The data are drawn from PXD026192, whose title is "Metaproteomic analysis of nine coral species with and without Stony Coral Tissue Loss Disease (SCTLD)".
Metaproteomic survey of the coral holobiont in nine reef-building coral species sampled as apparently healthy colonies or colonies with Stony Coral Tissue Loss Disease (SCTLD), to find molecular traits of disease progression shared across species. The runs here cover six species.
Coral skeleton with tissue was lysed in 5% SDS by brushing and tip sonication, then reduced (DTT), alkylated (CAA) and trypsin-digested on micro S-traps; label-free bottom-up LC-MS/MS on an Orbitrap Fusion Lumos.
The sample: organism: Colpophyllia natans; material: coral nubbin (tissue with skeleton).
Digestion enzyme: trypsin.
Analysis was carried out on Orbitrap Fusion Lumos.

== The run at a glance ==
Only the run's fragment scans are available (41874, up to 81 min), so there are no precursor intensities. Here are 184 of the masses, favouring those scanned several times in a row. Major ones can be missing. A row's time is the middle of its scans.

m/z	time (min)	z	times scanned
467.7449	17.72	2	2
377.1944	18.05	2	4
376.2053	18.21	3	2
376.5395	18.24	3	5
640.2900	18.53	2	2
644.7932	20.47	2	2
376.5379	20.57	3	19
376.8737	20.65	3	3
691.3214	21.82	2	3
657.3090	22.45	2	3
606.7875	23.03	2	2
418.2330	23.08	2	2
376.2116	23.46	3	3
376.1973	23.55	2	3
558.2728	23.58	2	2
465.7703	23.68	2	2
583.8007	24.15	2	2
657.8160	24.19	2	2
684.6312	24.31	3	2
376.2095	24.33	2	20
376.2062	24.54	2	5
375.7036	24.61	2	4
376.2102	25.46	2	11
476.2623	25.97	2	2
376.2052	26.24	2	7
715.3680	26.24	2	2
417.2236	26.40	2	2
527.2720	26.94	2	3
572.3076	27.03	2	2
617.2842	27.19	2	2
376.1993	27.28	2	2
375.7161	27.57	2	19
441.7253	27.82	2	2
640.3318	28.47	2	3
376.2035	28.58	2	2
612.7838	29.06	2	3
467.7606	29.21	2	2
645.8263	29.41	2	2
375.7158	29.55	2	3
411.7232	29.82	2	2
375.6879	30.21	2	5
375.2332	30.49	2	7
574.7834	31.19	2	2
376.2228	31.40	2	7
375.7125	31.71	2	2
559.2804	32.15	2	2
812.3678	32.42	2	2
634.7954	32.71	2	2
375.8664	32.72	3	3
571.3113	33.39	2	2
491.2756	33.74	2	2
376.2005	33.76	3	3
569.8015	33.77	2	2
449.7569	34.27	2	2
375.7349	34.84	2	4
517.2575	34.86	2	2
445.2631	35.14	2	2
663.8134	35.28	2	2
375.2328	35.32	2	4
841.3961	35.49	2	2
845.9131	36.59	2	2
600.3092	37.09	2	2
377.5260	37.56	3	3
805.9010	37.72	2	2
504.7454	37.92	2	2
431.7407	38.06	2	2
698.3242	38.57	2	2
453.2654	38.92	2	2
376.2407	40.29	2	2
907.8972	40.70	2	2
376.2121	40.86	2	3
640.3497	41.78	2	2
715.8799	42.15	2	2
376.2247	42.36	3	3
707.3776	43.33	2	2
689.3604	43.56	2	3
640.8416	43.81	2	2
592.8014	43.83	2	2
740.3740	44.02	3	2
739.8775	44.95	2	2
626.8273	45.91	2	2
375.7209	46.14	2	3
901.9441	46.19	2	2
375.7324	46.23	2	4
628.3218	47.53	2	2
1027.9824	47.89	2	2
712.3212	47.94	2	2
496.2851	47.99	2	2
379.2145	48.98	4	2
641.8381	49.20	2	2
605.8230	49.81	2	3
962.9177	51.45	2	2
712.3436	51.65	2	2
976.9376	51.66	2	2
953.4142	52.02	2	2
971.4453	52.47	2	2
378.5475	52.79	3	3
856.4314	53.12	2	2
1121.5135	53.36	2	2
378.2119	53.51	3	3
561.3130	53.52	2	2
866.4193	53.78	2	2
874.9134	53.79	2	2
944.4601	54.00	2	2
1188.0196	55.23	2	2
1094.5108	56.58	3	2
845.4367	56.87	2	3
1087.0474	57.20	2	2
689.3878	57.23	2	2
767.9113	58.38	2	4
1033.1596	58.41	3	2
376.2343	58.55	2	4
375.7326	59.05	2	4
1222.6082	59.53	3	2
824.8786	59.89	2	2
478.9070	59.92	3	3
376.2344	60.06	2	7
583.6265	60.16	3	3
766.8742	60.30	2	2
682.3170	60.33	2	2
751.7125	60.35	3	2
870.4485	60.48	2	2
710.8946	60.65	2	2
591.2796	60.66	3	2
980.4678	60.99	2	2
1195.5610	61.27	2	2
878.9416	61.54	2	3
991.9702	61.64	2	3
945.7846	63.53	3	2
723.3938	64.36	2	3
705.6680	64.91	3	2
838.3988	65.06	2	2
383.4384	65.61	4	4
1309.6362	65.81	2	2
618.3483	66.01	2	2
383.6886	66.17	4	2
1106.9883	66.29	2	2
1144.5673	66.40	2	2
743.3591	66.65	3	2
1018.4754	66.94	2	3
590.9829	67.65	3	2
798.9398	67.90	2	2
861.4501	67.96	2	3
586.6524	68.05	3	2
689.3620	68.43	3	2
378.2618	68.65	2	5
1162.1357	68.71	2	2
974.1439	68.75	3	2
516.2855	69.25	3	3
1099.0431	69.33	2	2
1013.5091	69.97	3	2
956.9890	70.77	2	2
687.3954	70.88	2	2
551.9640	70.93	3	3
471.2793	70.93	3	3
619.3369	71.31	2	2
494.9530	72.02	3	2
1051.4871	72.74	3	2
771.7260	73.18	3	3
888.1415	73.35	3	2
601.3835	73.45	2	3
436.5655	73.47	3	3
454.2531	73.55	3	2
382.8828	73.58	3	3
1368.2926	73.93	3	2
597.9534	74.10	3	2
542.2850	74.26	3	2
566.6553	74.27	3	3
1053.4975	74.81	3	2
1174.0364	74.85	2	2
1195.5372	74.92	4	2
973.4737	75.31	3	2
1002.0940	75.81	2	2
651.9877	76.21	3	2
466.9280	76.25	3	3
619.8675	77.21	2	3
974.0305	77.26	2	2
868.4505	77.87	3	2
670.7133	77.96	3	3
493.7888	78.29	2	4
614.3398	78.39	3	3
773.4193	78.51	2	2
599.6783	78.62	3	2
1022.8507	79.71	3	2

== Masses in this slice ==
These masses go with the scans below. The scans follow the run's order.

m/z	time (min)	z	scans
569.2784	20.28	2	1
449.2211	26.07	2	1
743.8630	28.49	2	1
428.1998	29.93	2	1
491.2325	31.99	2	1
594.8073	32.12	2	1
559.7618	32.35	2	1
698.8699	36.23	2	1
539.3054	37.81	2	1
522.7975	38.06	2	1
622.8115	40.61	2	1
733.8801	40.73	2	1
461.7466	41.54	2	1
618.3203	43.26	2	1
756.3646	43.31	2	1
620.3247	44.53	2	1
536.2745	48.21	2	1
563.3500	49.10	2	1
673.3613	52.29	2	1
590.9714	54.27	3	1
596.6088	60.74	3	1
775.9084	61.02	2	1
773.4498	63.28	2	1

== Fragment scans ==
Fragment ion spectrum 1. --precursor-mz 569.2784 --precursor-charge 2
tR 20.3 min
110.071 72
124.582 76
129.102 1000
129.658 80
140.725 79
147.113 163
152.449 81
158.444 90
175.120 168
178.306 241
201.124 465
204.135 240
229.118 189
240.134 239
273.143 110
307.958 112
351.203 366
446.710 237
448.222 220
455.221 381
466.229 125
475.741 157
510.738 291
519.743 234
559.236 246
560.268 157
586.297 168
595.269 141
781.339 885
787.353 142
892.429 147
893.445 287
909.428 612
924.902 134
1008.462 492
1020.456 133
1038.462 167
Ranked matches:
- VEKGEEDFGK	99%
Fragment ions: 147.113 is y1, 204.135 is y2, 351.203 is y3, 466.229 is y4, 595.269 is y5, 781.339 is y7, 909.428 is y8, 455.221 is y8(2+), 1038.462 is y9, 519.743 is y9(2+), 229.118 is b2, 787.353 is b7, 129.102 is y1-H2O, 448.222 is y4-H2O, 446.710 is y8-NH3(2+), 1020.456 is y9-H2O, 510.738 is y9-H2O(2+), 201.124 is a2, 560.268 is p-H2O(2+)

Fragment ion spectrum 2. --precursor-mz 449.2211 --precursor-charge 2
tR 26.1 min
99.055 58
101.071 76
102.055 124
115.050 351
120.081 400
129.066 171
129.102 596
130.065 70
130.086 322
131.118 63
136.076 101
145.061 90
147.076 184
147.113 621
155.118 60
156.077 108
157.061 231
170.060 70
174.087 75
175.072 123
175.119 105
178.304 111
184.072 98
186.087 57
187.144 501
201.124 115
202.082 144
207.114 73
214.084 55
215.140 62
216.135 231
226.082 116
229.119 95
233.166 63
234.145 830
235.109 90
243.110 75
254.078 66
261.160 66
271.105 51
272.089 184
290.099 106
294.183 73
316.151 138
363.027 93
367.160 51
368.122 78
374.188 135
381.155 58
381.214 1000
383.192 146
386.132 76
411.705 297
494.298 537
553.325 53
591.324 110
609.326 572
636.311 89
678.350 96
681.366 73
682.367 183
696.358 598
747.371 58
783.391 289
Ranked matches:
- NSSDLSFK	99%
Fragment ions: 147.113 is y1, 294.183 is y2, 381.214 is y3, 494.298 is y4, 609.326 is y5, 696.358 is y6, 783.391 is y7, 202.082 is b2, 129.102 is y1-H2O, 130.086 is y1-NH3, 678.350 is y6-H2O, 383.192 is y7-H2O(2+), 184.072 is b2-H2O, 271.105 is b3-H2O, 272.089 is b3-NH3, 386.132 is b4-H2O, 174.087 is a2, 147.076 is internal-SS-CO, 157.061 is internal-SS-H2O, 175.072 is internal-SS, 201.124 is internal-LS, 207.114 is internal-SF-CO, 229.119 is internal-DL, 235.109 is internal-SF, 290.099 is internal-SSD, 316.151 is internal-SDL, 120.081 is imm(F)

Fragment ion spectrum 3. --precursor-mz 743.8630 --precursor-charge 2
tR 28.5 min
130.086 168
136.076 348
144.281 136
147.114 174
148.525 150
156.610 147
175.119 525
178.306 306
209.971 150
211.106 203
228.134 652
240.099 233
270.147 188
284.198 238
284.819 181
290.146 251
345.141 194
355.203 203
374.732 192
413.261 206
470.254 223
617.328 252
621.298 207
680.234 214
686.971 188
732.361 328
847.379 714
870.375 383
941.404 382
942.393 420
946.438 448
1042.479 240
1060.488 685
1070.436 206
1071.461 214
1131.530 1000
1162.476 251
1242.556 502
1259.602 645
Ranked matches:
- VQQANVDDEEIAR	99%
Fragment ions: 175.119 is y1, 617.328 is y5, 732.361 is y6, 847.379 is y7, 946.438 is y8, 1060.488 is y9, 1131.530 is y10, 1259.602 is y11, 228.134 is b2, 1042.479 is y9-H2O, 1242.556 is y11-NH3, 621.298 is y11-H2O(2+), 211.106 is b2-NH3

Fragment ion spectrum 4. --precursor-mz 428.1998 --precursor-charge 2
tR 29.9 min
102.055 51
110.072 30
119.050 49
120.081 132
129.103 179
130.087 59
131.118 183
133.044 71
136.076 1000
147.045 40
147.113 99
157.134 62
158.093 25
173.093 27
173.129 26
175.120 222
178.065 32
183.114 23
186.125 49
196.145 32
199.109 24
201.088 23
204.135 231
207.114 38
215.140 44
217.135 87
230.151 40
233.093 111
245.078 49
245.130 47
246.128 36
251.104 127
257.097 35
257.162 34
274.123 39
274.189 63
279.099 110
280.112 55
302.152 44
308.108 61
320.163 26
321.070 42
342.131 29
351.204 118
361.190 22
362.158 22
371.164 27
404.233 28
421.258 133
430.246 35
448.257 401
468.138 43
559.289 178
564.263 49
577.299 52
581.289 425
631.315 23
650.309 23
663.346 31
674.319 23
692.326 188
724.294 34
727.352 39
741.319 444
Ranked matches:
- YDEPFGK	99%
Fragment ions: 147.113 is y1, 204.135 is y2, 351.204 is y3, 448.257 is y4, 577.299 is y5, 692.326 is y6, 279.099 is b2, 129.103 is y1-H2O, 130.087 is y1-NH3, 186.125 is y2-H2O, 430.246 is y4-H2O, 559.289 is y5-H2O, 674.319 is y6-H2O, 251.104 is a2, 217.135 is internal-PF-CO, 245.078 is internal-DE, 245.130 is internal-PF, 302.152 is internal-PFG, 342.131 is internal-DEP, 102.055 is imm(E), 120.081 is imm(F), 136.076 is imm(Y)

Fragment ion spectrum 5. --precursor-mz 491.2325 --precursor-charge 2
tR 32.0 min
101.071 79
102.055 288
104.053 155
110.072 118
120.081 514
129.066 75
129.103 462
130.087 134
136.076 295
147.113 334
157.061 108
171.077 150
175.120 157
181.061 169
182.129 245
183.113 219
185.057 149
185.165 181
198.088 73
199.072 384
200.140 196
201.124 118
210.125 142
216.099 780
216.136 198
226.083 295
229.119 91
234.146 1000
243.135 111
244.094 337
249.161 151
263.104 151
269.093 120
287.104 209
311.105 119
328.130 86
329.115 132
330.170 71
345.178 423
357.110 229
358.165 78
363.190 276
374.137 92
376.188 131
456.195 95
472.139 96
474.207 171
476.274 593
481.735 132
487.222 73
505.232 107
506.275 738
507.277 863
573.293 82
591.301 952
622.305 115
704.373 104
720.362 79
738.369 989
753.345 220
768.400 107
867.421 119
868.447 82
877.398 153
Ranked matches:
- NEFDLESK	99%
Fragment ions: 147.113 is y1, 234.146 is y2, 363.190 is y3, 476.274 is y4, 591.301 is y5, 738.369 is y6, 867.421 is y7, 244.094 is b2, 129.103 is y1-H2O, 130.087 is y1-NH3, 216.136 is y2-H2O, 345.178 is y3-H2O, 573.293 is y5-H2O, 720.362 is y6-H2O, 226.083 is b2-H2O, 374.137 is b3-NH3, 216.099 is a2, 201.124 is internal-DL-CO, 229.119 is internal-DL, 243.135 is internal-LE, 263.104 is internal-FD, 330.170 is internal-LES, 358.165 is internal-DLE, 376.188 is internal-FDL, 505.232 is internal-EFDL, 102.055 is imm(E), 120.081 is imm(F)

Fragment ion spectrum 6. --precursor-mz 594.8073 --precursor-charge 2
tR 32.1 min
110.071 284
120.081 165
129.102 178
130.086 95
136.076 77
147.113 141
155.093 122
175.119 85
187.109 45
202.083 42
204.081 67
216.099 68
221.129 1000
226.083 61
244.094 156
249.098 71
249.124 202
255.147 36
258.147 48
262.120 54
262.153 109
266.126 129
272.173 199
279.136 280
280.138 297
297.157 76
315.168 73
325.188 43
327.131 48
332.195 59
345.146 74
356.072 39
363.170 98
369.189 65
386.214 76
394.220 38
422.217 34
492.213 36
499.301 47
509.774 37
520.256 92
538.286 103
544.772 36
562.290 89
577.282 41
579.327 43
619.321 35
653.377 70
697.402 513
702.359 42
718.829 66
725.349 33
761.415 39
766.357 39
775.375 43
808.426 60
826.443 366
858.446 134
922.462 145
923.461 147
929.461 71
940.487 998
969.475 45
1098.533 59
Ranked matches:
- TFNETPINPR	99%
Fragment ions: 175.119 is y1, 272.173 is y2, 386.214 is y3, 499.301 is y4, 697.402 is y6, 826.443 is y7, 940.487 is y8, 249.124 is b2, 363.170 is b3, 492.213 is b4, 255.147 is y2-NH3, 369.189 is y3-NH3, 579.327 is y5-NH3, 808.426 is y7-H2O, 923.461 is y8-NH3, 221.129 is a2, 216.099 is internal-NE-CO, 226.083 is internal-NE-H2O, 244.094 is internal-NE, 262.120 is internal-FN, 325.188 is internal-PIN, 120.081 is imm(F)

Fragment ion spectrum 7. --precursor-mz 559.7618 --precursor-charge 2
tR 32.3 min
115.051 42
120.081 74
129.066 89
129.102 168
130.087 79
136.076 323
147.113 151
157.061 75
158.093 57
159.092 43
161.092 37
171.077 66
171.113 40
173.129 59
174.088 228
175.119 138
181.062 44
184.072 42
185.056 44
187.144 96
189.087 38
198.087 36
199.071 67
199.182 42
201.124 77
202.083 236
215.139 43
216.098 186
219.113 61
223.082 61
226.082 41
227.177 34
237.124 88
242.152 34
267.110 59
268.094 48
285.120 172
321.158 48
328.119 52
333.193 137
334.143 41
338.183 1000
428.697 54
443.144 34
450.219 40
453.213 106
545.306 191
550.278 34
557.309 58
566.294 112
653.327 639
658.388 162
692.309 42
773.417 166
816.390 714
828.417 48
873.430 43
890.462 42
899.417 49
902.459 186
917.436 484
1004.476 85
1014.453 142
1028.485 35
Ranked matches:
- NSTYSLN[Deamidated]YR	99%
Fragment ions: 175.119 is y1, 338.183 is y2, 453.213 is y3, 566.294 is y4, 653.327 is y5, 816.390 is y6, 917.436 is y7, 1004.476 is y8, 202.083 is b2, 158.093 is y1-NH3, 321.158 is y2-NH3, 450.219 is y7-H2O(2+), 184.072 is b2-H2O, 185.056 is b2-NH3, 285.120 is b3-H2O, 174.088 is a2, 161.092 is internal-ST-CO, 171.077 is internal-ST-H2O, 173.129 is internal-SL-CO, 189.087 is internal-ST, 201.124 is internal-SL, 136.076 is imm(Y)

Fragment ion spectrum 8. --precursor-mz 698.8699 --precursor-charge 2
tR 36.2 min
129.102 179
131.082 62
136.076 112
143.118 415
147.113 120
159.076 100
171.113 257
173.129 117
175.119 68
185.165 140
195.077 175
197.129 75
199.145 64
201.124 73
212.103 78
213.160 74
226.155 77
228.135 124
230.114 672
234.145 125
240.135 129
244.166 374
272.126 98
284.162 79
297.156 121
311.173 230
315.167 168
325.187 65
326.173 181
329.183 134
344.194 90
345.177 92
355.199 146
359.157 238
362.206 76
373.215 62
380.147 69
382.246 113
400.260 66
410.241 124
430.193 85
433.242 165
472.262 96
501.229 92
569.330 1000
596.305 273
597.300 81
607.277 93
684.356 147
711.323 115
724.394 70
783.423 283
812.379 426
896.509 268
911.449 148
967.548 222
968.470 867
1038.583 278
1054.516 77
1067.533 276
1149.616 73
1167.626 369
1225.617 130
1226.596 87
Ranked matches:
- TQEAAIVDPVEPK	99%
Fragment ions: 147.113 is y1, 244.166 is y2, 569.330 is y5, 684.356 is y6, 783.423 is y7, 896.509 is y8, 967.548 is y9, 1038.583 is y10, 1167.626 is y11, 230.114 is b2, 359.157 is b3, 430.193 is b4, 501.229 is b5, 129.102 is y1-H2O, 226.155 is y2-H2O, 355.199 is y3-H2O, 1149.616 is y11-H2O, 212.103 is b2-H2O, 596.305 is b6-H2O, 185.165 is internal-IV-CO, 197.129 is internal-PV, 213.160 is internal-IV, 272.126 is internal-EAA, 326.173 is internal-PVE

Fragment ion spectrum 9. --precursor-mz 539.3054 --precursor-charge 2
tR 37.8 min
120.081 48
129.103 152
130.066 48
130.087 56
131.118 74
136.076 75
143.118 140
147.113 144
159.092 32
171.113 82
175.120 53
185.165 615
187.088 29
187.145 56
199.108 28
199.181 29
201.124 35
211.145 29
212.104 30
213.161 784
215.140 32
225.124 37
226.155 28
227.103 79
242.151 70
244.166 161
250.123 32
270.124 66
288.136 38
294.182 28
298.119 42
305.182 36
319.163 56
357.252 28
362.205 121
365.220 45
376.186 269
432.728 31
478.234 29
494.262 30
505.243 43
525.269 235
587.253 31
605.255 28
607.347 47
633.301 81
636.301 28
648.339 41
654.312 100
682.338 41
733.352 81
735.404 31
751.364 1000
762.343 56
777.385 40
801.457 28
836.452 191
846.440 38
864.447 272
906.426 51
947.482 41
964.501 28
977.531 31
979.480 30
Ranked matches:
- LQTQLEAFK	90%
Fragment ions: 147.113 is y1, 294.182 is y2, 365.220 is y3, 494.262 is y4, 607.347 is y5, 735.404 is y6, 836.452 is y7, 242.151 is b2, 129.103 is y1-H2O, 130.087 is y1-NH3, 947.482 is y8-NH3, 225.124 is b2-NH3, 120.081 is imm(F)

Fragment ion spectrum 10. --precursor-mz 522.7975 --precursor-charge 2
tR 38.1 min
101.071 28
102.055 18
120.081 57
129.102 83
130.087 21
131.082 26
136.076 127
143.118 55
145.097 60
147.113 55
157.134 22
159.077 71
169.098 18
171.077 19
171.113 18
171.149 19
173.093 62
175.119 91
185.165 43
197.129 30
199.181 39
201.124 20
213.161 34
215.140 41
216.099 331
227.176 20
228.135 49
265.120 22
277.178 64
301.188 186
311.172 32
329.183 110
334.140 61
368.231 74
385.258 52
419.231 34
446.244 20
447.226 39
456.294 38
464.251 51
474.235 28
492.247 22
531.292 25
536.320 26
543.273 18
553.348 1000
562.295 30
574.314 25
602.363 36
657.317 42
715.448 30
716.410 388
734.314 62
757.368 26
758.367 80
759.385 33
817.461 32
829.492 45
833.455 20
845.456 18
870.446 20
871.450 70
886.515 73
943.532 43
Ranked matches:
- TGGLYPAPLR	99%
Fragment ions: 175.119 is y1, 385.258 is y3, 456.294 is y4, 553.348 is y5, 277.178 is y5(2+), 716.410 is y6, 829.492 is y7, 886.515 is y8, 943.532 is y9, 159.077 is b2, 216.099 is b3, 329.183 is b4, 492.247 is b5, 368.231 is y3-NH3, 536.320 is y5-NH3, 311.172 is b4-H2O, 474.235 is b5-H2O, 131.082 is a2, 301.188 is a4, 464.251 is a5, 143.118 is internal-GL-CO, 169.098 is internal-PA, 171.113 is internal-GL, 228.135 is internal-GGL, 136.076 is imm(Y)

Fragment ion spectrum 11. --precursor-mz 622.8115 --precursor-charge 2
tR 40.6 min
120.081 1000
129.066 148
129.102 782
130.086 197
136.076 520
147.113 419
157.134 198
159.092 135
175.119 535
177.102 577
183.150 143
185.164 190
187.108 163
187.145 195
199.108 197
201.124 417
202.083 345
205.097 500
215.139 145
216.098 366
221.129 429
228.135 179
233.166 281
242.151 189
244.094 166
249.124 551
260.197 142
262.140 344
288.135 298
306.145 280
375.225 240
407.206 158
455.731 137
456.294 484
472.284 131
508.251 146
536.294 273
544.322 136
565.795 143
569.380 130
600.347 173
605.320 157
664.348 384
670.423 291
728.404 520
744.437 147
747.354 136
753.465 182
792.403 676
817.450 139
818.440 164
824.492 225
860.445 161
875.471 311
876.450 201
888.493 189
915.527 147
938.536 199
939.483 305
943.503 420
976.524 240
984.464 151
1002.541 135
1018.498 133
Ranked matches:
- GFTFQQTM[Oxidation]IR	99%
Fragment ions: 175.119 is y1, 536.294 is y4, 664.348 is y5, 792.403 is y6, 939.483 is y7, 205.097 is b2, 306.145 is b3, 600.347 is y5-CH4SO, 728.404 is y6-CH4SO, 875.471 is y7-CH4SO, 976.524 is y8-CH4SO, 288.135 is b3-H2O, 177.102 is a2, 120.081 is imm(F)

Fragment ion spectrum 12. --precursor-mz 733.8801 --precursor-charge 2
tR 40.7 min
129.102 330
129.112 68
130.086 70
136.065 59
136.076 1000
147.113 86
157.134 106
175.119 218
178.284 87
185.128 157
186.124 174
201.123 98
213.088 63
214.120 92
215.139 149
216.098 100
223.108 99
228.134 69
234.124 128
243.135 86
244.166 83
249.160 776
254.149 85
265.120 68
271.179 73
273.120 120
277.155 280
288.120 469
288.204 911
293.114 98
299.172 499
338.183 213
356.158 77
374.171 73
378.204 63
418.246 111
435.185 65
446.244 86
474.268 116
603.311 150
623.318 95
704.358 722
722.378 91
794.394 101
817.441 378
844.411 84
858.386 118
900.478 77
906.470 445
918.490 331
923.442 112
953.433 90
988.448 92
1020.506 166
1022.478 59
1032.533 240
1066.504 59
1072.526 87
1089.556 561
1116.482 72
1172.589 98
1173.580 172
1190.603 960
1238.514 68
Ranked matches:
- YLTGNTITEAD[Methyl]VR	35%
- YLTGNTITEADVR[Methyl]	20%
The peaks do not settle the modification site.
Fragment ions for the leading candidate: 175.119 is y1, 474.268 is y4, 603.311 is y5, 704.358 is y6, 817.441 is y7, 918.490 is y8, 1032.533 is y9, 1089.556 is y10, 1190.603 is y11, 277.155 is b2, 378.204 is b3, 900.478 is y8-H2O, 1072.526 is y10-NH3, 1172.589 is y11-H2O, 1173.580 is y11-NH3, 249.160 is a2, 215.139 is internal-LT, 216.098 is internal-NT, 273.120 is internal-TGN, 136.076 is imm(Y)

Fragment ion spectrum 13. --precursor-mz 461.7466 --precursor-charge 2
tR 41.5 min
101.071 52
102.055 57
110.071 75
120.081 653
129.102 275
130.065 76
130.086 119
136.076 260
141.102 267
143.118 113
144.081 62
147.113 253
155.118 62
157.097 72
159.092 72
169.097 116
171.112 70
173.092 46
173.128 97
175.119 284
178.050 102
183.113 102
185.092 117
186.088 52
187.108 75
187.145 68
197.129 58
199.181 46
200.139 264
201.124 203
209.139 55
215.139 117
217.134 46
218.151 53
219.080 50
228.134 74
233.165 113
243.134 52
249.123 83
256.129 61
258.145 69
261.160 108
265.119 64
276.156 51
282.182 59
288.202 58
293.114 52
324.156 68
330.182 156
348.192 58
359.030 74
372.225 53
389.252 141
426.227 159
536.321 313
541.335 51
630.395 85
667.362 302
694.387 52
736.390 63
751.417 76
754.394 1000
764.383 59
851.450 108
Ranked matches:
- APSMFTIR	99%
Fragment ions: 175.119 is y1, 288.202 is y2, 389.252 is y3, 536.321 is y4, 667.362 is y5, 754.394 is y6, 851.450 is y7, 426.227 is y7(2+), 169.097 is b2, 256.129 is b3, 372.225 is y3-NH3, 736.390 is y6-H2O, 141.102 is a2, 228.134 is a3, 157.097 is internal-PS-CO, 185.092 is internal-PS, 187.145 is internal-TI-CO, 197.129 is internal-TI-H2O, 215.139 is internal-TI, 219.080 is internal-SM, 249.123 is internal-FT, 120.081 is imm(F)

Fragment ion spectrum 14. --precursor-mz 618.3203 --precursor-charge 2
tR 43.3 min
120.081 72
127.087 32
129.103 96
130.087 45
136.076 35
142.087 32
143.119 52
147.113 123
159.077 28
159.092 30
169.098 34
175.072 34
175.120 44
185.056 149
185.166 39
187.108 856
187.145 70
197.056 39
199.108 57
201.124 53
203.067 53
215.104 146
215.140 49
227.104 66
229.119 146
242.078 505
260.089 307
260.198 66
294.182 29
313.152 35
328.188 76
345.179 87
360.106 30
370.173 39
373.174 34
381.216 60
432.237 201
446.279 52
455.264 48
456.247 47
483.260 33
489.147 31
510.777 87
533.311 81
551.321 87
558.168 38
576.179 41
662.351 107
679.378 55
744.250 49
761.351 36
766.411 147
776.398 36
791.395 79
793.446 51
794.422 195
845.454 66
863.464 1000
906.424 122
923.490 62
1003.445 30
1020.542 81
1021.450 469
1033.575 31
Ranked matches:
- DSGLPSQGLSFK	99%
Fragment ions: 147.113 is y1, 294.182 is y2, 381.216 is y3, 551.321 is y5, 679.378 is y6, 766.411 is y7, 863.464 is y8, 432.237 is y8(2+), 1033.575 is y10, 203.067 is b2, 260.089 is b3, 373.174 is b4, 129.103 is y1-H2O, 130.087 is y1-NH3, 533.311 is y5-H2O, 662.351 is y6-NH3, 845.454 is y8-H2O, 185.056 is b2-H2O, 242.078 is b3-H2O, 175.072 is a2, 345.179 is a4, 201.124 is internal-LS, 313.152 is internal-PSQ, 370.173 is internal-PSQG, 483.260 is internal-PSQGL, 120.081 is imm(F)
Probable co-eluting peptide: DVDDEESWIK (2+, m/z 618.28): 215.104 is b2, 260.198 is y2, 446.279 is y3, 791.395 is y6, 906.424 is y7, 1021.450 is y8

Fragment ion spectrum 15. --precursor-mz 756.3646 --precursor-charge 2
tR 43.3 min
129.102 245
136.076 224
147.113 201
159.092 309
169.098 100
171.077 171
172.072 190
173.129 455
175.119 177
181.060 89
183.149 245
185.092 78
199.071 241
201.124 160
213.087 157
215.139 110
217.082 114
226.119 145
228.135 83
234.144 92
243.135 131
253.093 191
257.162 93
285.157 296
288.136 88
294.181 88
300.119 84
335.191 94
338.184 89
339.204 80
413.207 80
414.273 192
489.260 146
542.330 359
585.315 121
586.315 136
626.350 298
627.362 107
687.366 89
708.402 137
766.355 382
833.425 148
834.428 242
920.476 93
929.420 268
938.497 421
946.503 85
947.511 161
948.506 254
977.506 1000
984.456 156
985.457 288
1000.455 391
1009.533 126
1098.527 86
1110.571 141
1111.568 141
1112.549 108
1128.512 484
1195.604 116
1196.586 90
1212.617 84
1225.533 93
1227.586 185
Ranked matches:
- GNIVQAYPAMEYR	90%
Fragment ions: 175.119 is y1, 338.184 is y2, 766.355 is y6, 929.420 is y7, 1000.455 is y8, 1128.512 is y9, 1227.586 is y10, 172.072 is b2, 285.157 is b3, 257.162 is a3, 136.076 is imm(Y)

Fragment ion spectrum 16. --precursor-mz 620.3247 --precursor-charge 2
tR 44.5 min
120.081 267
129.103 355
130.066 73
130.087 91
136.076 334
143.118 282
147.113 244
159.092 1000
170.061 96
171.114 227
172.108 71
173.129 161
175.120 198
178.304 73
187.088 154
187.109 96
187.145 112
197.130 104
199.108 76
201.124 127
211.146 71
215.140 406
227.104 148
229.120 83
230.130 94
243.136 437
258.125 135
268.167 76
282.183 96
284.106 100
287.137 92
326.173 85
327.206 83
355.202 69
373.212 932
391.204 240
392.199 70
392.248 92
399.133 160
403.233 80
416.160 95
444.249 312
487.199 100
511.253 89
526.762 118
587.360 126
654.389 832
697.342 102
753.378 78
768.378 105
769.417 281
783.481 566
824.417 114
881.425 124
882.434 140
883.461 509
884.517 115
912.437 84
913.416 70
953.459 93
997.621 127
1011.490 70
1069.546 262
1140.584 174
Ranked matches:
- VAWNDPLAPEK	99%
Fragment ions: 147.113 is y1, 373.212 is y3, 444.249 is y4, 654.389 is y6, 769.417 is y7, 883.461 is y8, 1069.546 is y9, 1140.584 is y10, 171.114 is b2, 129.103 is y1-H2O, 130.087 is y1-NH3, 355.202 is y3-H2O, 526.762 is y9-NH3(2+), 143.118 is a2, 199.108 is internal-PE-CO, 211.146 is internal-PL, 227.104 is internal-PE, 230.130 is internal-AW-CO, 258.125 is internal-AW, 282.183 is internal-PLA, 326.173 is internal-DPL, 416.160 is internal-WND, 487.199 is internal-AWND, 159.092 is imm(W)

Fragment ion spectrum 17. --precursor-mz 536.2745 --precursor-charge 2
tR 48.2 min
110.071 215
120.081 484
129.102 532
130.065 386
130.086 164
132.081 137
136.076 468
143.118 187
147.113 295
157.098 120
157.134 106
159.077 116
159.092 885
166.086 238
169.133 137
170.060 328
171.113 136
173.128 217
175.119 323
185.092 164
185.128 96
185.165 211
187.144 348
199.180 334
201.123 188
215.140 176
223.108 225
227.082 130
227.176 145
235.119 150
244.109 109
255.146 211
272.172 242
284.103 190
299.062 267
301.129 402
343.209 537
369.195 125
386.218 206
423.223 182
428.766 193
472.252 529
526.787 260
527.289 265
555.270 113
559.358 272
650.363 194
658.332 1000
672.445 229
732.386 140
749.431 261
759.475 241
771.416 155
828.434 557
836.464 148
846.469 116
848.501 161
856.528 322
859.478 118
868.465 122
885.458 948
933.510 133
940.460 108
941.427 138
Ranked matches:
- WGGIWEAPR	99%
Fragment ions: 175.119 is y1, 272.172 is y2, 343.209 is y3, 472.252 is y4, 658.332 is y5, 771.416 is y6, 828.434 is y7, 885.458 is y8, 244.109 is b2, 301.129 is b3, 255.146 is y2-NH3, 159.092 is imm(W)

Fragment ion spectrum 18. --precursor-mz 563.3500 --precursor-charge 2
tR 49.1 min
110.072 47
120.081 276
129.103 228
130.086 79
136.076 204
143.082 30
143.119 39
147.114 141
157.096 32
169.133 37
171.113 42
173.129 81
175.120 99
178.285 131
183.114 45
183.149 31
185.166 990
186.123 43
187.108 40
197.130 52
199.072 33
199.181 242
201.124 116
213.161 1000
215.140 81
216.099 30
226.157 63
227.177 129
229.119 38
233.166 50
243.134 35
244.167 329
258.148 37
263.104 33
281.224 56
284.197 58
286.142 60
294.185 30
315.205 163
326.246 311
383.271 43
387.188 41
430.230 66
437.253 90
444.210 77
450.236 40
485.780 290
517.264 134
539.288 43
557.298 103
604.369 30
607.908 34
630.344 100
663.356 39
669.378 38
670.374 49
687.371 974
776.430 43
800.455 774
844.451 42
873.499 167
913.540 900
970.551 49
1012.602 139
Ranked matches:
- IVILGISN[Deamidated]APK	99%
Fragment ions: 147.114 is y1, 244.167 is y2, 315.205 is y3, 430.230 is y4, 517.264 is y5, 630.344 is y6, 687.371 is y7, 800.455 is y8, 913.540 is y9, 1012.602 is y10, 213.161 is b2, 326.246 is b3, 129.103 is y1-H2O, 130.086 is y1-NH3, 226.157 is y2-H2O, 185.166 is a2, 143.119 is internal-LG-CO, 171.113 is internal-LG, 173.129 is internal-IS-CO, 183.114 is internal-IS-H2O, 199.181 is internal-IL-CO, 201.124 is internal-IS, 227.177 is internal-IL, 258.148 is internal-GIS, 284.197 is internal-ILG, 387.188 is internal-ISN[Deamidated]A

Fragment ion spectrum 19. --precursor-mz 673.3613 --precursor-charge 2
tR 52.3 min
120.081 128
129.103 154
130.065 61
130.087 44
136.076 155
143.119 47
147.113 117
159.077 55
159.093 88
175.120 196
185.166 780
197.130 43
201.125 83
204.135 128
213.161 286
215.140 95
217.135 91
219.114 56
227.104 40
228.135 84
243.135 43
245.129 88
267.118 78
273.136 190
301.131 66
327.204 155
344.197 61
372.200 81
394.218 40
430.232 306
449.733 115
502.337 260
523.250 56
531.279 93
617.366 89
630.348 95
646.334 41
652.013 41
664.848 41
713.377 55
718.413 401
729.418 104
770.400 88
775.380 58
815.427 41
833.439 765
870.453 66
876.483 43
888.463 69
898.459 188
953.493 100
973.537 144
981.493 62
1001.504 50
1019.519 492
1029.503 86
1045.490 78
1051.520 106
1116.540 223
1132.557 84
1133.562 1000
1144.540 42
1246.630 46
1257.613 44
Ranked matches: no confident match

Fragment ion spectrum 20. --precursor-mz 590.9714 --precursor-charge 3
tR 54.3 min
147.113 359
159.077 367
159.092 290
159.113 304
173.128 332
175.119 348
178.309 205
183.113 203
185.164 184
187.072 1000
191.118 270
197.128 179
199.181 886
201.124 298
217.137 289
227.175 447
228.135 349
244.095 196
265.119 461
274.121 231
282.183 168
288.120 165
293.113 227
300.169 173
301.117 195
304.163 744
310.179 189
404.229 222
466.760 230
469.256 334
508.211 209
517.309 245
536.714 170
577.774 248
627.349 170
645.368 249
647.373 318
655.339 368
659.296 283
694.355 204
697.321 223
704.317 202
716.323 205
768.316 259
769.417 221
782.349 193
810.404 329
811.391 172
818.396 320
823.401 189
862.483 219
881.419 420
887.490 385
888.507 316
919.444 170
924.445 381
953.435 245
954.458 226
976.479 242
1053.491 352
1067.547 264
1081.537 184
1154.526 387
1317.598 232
Ranked matches: none found

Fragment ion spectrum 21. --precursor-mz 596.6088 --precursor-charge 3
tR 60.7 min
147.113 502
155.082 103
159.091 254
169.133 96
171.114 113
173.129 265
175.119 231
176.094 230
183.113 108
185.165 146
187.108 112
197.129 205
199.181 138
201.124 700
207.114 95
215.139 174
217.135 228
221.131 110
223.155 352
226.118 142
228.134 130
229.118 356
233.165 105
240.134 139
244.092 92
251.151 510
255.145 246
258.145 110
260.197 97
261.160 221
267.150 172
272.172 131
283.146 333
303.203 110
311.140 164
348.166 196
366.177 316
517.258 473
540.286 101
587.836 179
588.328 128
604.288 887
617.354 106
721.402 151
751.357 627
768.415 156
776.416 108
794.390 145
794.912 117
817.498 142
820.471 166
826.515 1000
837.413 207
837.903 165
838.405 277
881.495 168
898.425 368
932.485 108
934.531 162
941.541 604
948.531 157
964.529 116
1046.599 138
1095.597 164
Ranked matches:
- VEWSDSSVFFSGGMPR	90%
Fragment ions: 175.119 is y1, 272.172 is y2, 517.258 is y5, 604.288 is y6, 751.357 is y7, 898.425 is y8, 229.118 is b2, 255.145 is y2-NH3, 201.124 is a2, 159.091 is imm(W)

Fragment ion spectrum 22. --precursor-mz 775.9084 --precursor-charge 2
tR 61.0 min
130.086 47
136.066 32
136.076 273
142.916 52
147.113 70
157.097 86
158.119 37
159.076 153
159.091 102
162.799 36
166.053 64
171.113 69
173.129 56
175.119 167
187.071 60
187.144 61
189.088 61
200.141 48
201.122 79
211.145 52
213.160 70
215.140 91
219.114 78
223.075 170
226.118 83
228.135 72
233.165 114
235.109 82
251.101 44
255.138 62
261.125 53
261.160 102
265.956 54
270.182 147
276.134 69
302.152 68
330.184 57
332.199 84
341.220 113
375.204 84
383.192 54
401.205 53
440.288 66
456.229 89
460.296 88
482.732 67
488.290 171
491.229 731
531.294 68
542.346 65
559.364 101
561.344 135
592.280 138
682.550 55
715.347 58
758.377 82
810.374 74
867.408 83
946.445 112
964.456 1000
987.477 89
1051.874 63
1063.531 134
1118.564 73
Ranked matches:
- GVLFAVPGAFTPGCSK	99%
Fragment ions: 147.113 is y1, 491.229 is y5, 592.280 is y6, 810.374 is y8, 867.408 is y9, 964.456 is y10, 482.732 is y10(2+), 1063.531 is y11, 157.097 is b2, 270.182 is b3, 488.290 is b5, 130.086 is y1-NH3, 946.445 is y10-H2O, 460.296 is a5, 171.113 is internal-AV, 213.160 is internal-VL, 219.114 is internal-FA, 226.118 is internal-PGA, 233.165 is internal-LF-CO, 261.160 is internal-LF, 276.134 is internal-GAF, 332.199 is internal-LFA

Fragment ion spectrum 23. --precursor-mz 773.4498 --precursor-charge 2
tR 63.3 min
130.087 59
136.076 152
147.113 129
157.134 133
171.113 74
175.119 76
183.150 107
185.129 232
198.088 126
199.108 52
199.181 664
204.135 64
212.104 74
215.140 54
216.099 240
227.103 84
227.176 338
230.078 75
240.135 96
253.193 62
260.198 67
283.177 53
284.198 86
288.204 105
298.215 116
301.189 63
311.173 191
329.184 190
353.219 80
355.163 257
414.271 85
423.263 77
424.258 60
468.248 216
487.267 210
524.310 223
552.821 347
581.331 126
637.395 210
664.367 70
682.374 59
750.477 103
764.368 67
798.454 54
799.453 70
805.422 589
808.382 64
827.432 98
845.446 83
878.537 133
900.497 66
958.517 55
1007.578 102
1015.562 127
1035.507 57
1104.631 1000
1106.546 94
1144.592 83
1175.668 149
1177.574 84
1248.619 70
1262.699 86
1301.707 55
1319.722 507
Ranked matches:
- LLGSAPE[Methyl]NIITYLK	70%
Fragment ions: 147.113 is y1, 260.198 is y2, 423.263 is y3, 524.310 is y4, 637.395 is y5, 750.477 is y6, 1007.578 is y8, 1104.631 is y9, 552.821 is y9(2+), 1175.668 is y10, 1262.699 is y11, 1319.722 is y12, 227.176 is b2, 284.198 is b3, 682.374 is b7, 130.087 is y1-NH3, 1301.707 is y12-H2O, 353.219 is b4-H2O, 424.258 is b5-H2O, 664.367 is b7-H2O, 199.181 is a2, 171.113 is internal-LG, 198.088 is internal-GSA-H2O, 215.140 is internal-IT, 216.099 is internal-GSA, 329.184 is internal-LGSA, 355.163 is internal-PE[Methyl]N, 468.248 is internal-PE[Methyl]NI, 581.331 is internal-PE[Methyl]NII, 136.076 is imm(Y)

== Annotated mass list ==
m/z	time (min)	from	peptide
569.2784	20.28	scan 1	VEKGEEDFGK
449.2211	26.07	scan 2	NSSDLSFK
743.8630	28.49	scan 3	VQQANVDDEEIAR
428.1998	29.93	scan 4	YDEPFGK
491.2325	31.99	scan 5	NEFDLESK
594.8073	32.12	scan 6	TFNETPINPR
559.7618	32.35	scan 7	NSTYSLN[Deamidated]YR
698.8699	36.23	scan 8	TQEAAIVDPVEPK
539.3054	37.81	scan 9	LQTQLEAFK
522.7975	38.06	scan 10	TGGLYPAPLR
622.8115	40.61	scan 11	GFTFQQTM[Oxidation]IR
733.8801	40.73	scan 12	YLTGNTITEAD[Methyl]VR (only a guess)
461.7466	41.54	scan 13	APSMFTIR
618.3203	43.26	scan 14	DSGLPSQGLSFK
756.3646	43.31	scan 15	GNIVQAYPAMEYR
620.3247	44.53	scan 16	VAWNDPLAPEK
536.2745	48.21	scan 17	WGGIWEAPR
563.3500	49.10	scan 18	IVILGISN[Deamidated]APK
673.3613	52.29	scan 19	unknown
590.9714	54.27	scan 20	unknown
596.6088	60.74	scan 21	VEWSDSSVFFSGGMPR
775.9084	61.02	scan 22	GVLFAVPGAFTPGCSK
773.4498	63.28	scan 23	LLGSAPE[Methyl]NIITYLK (uncertain)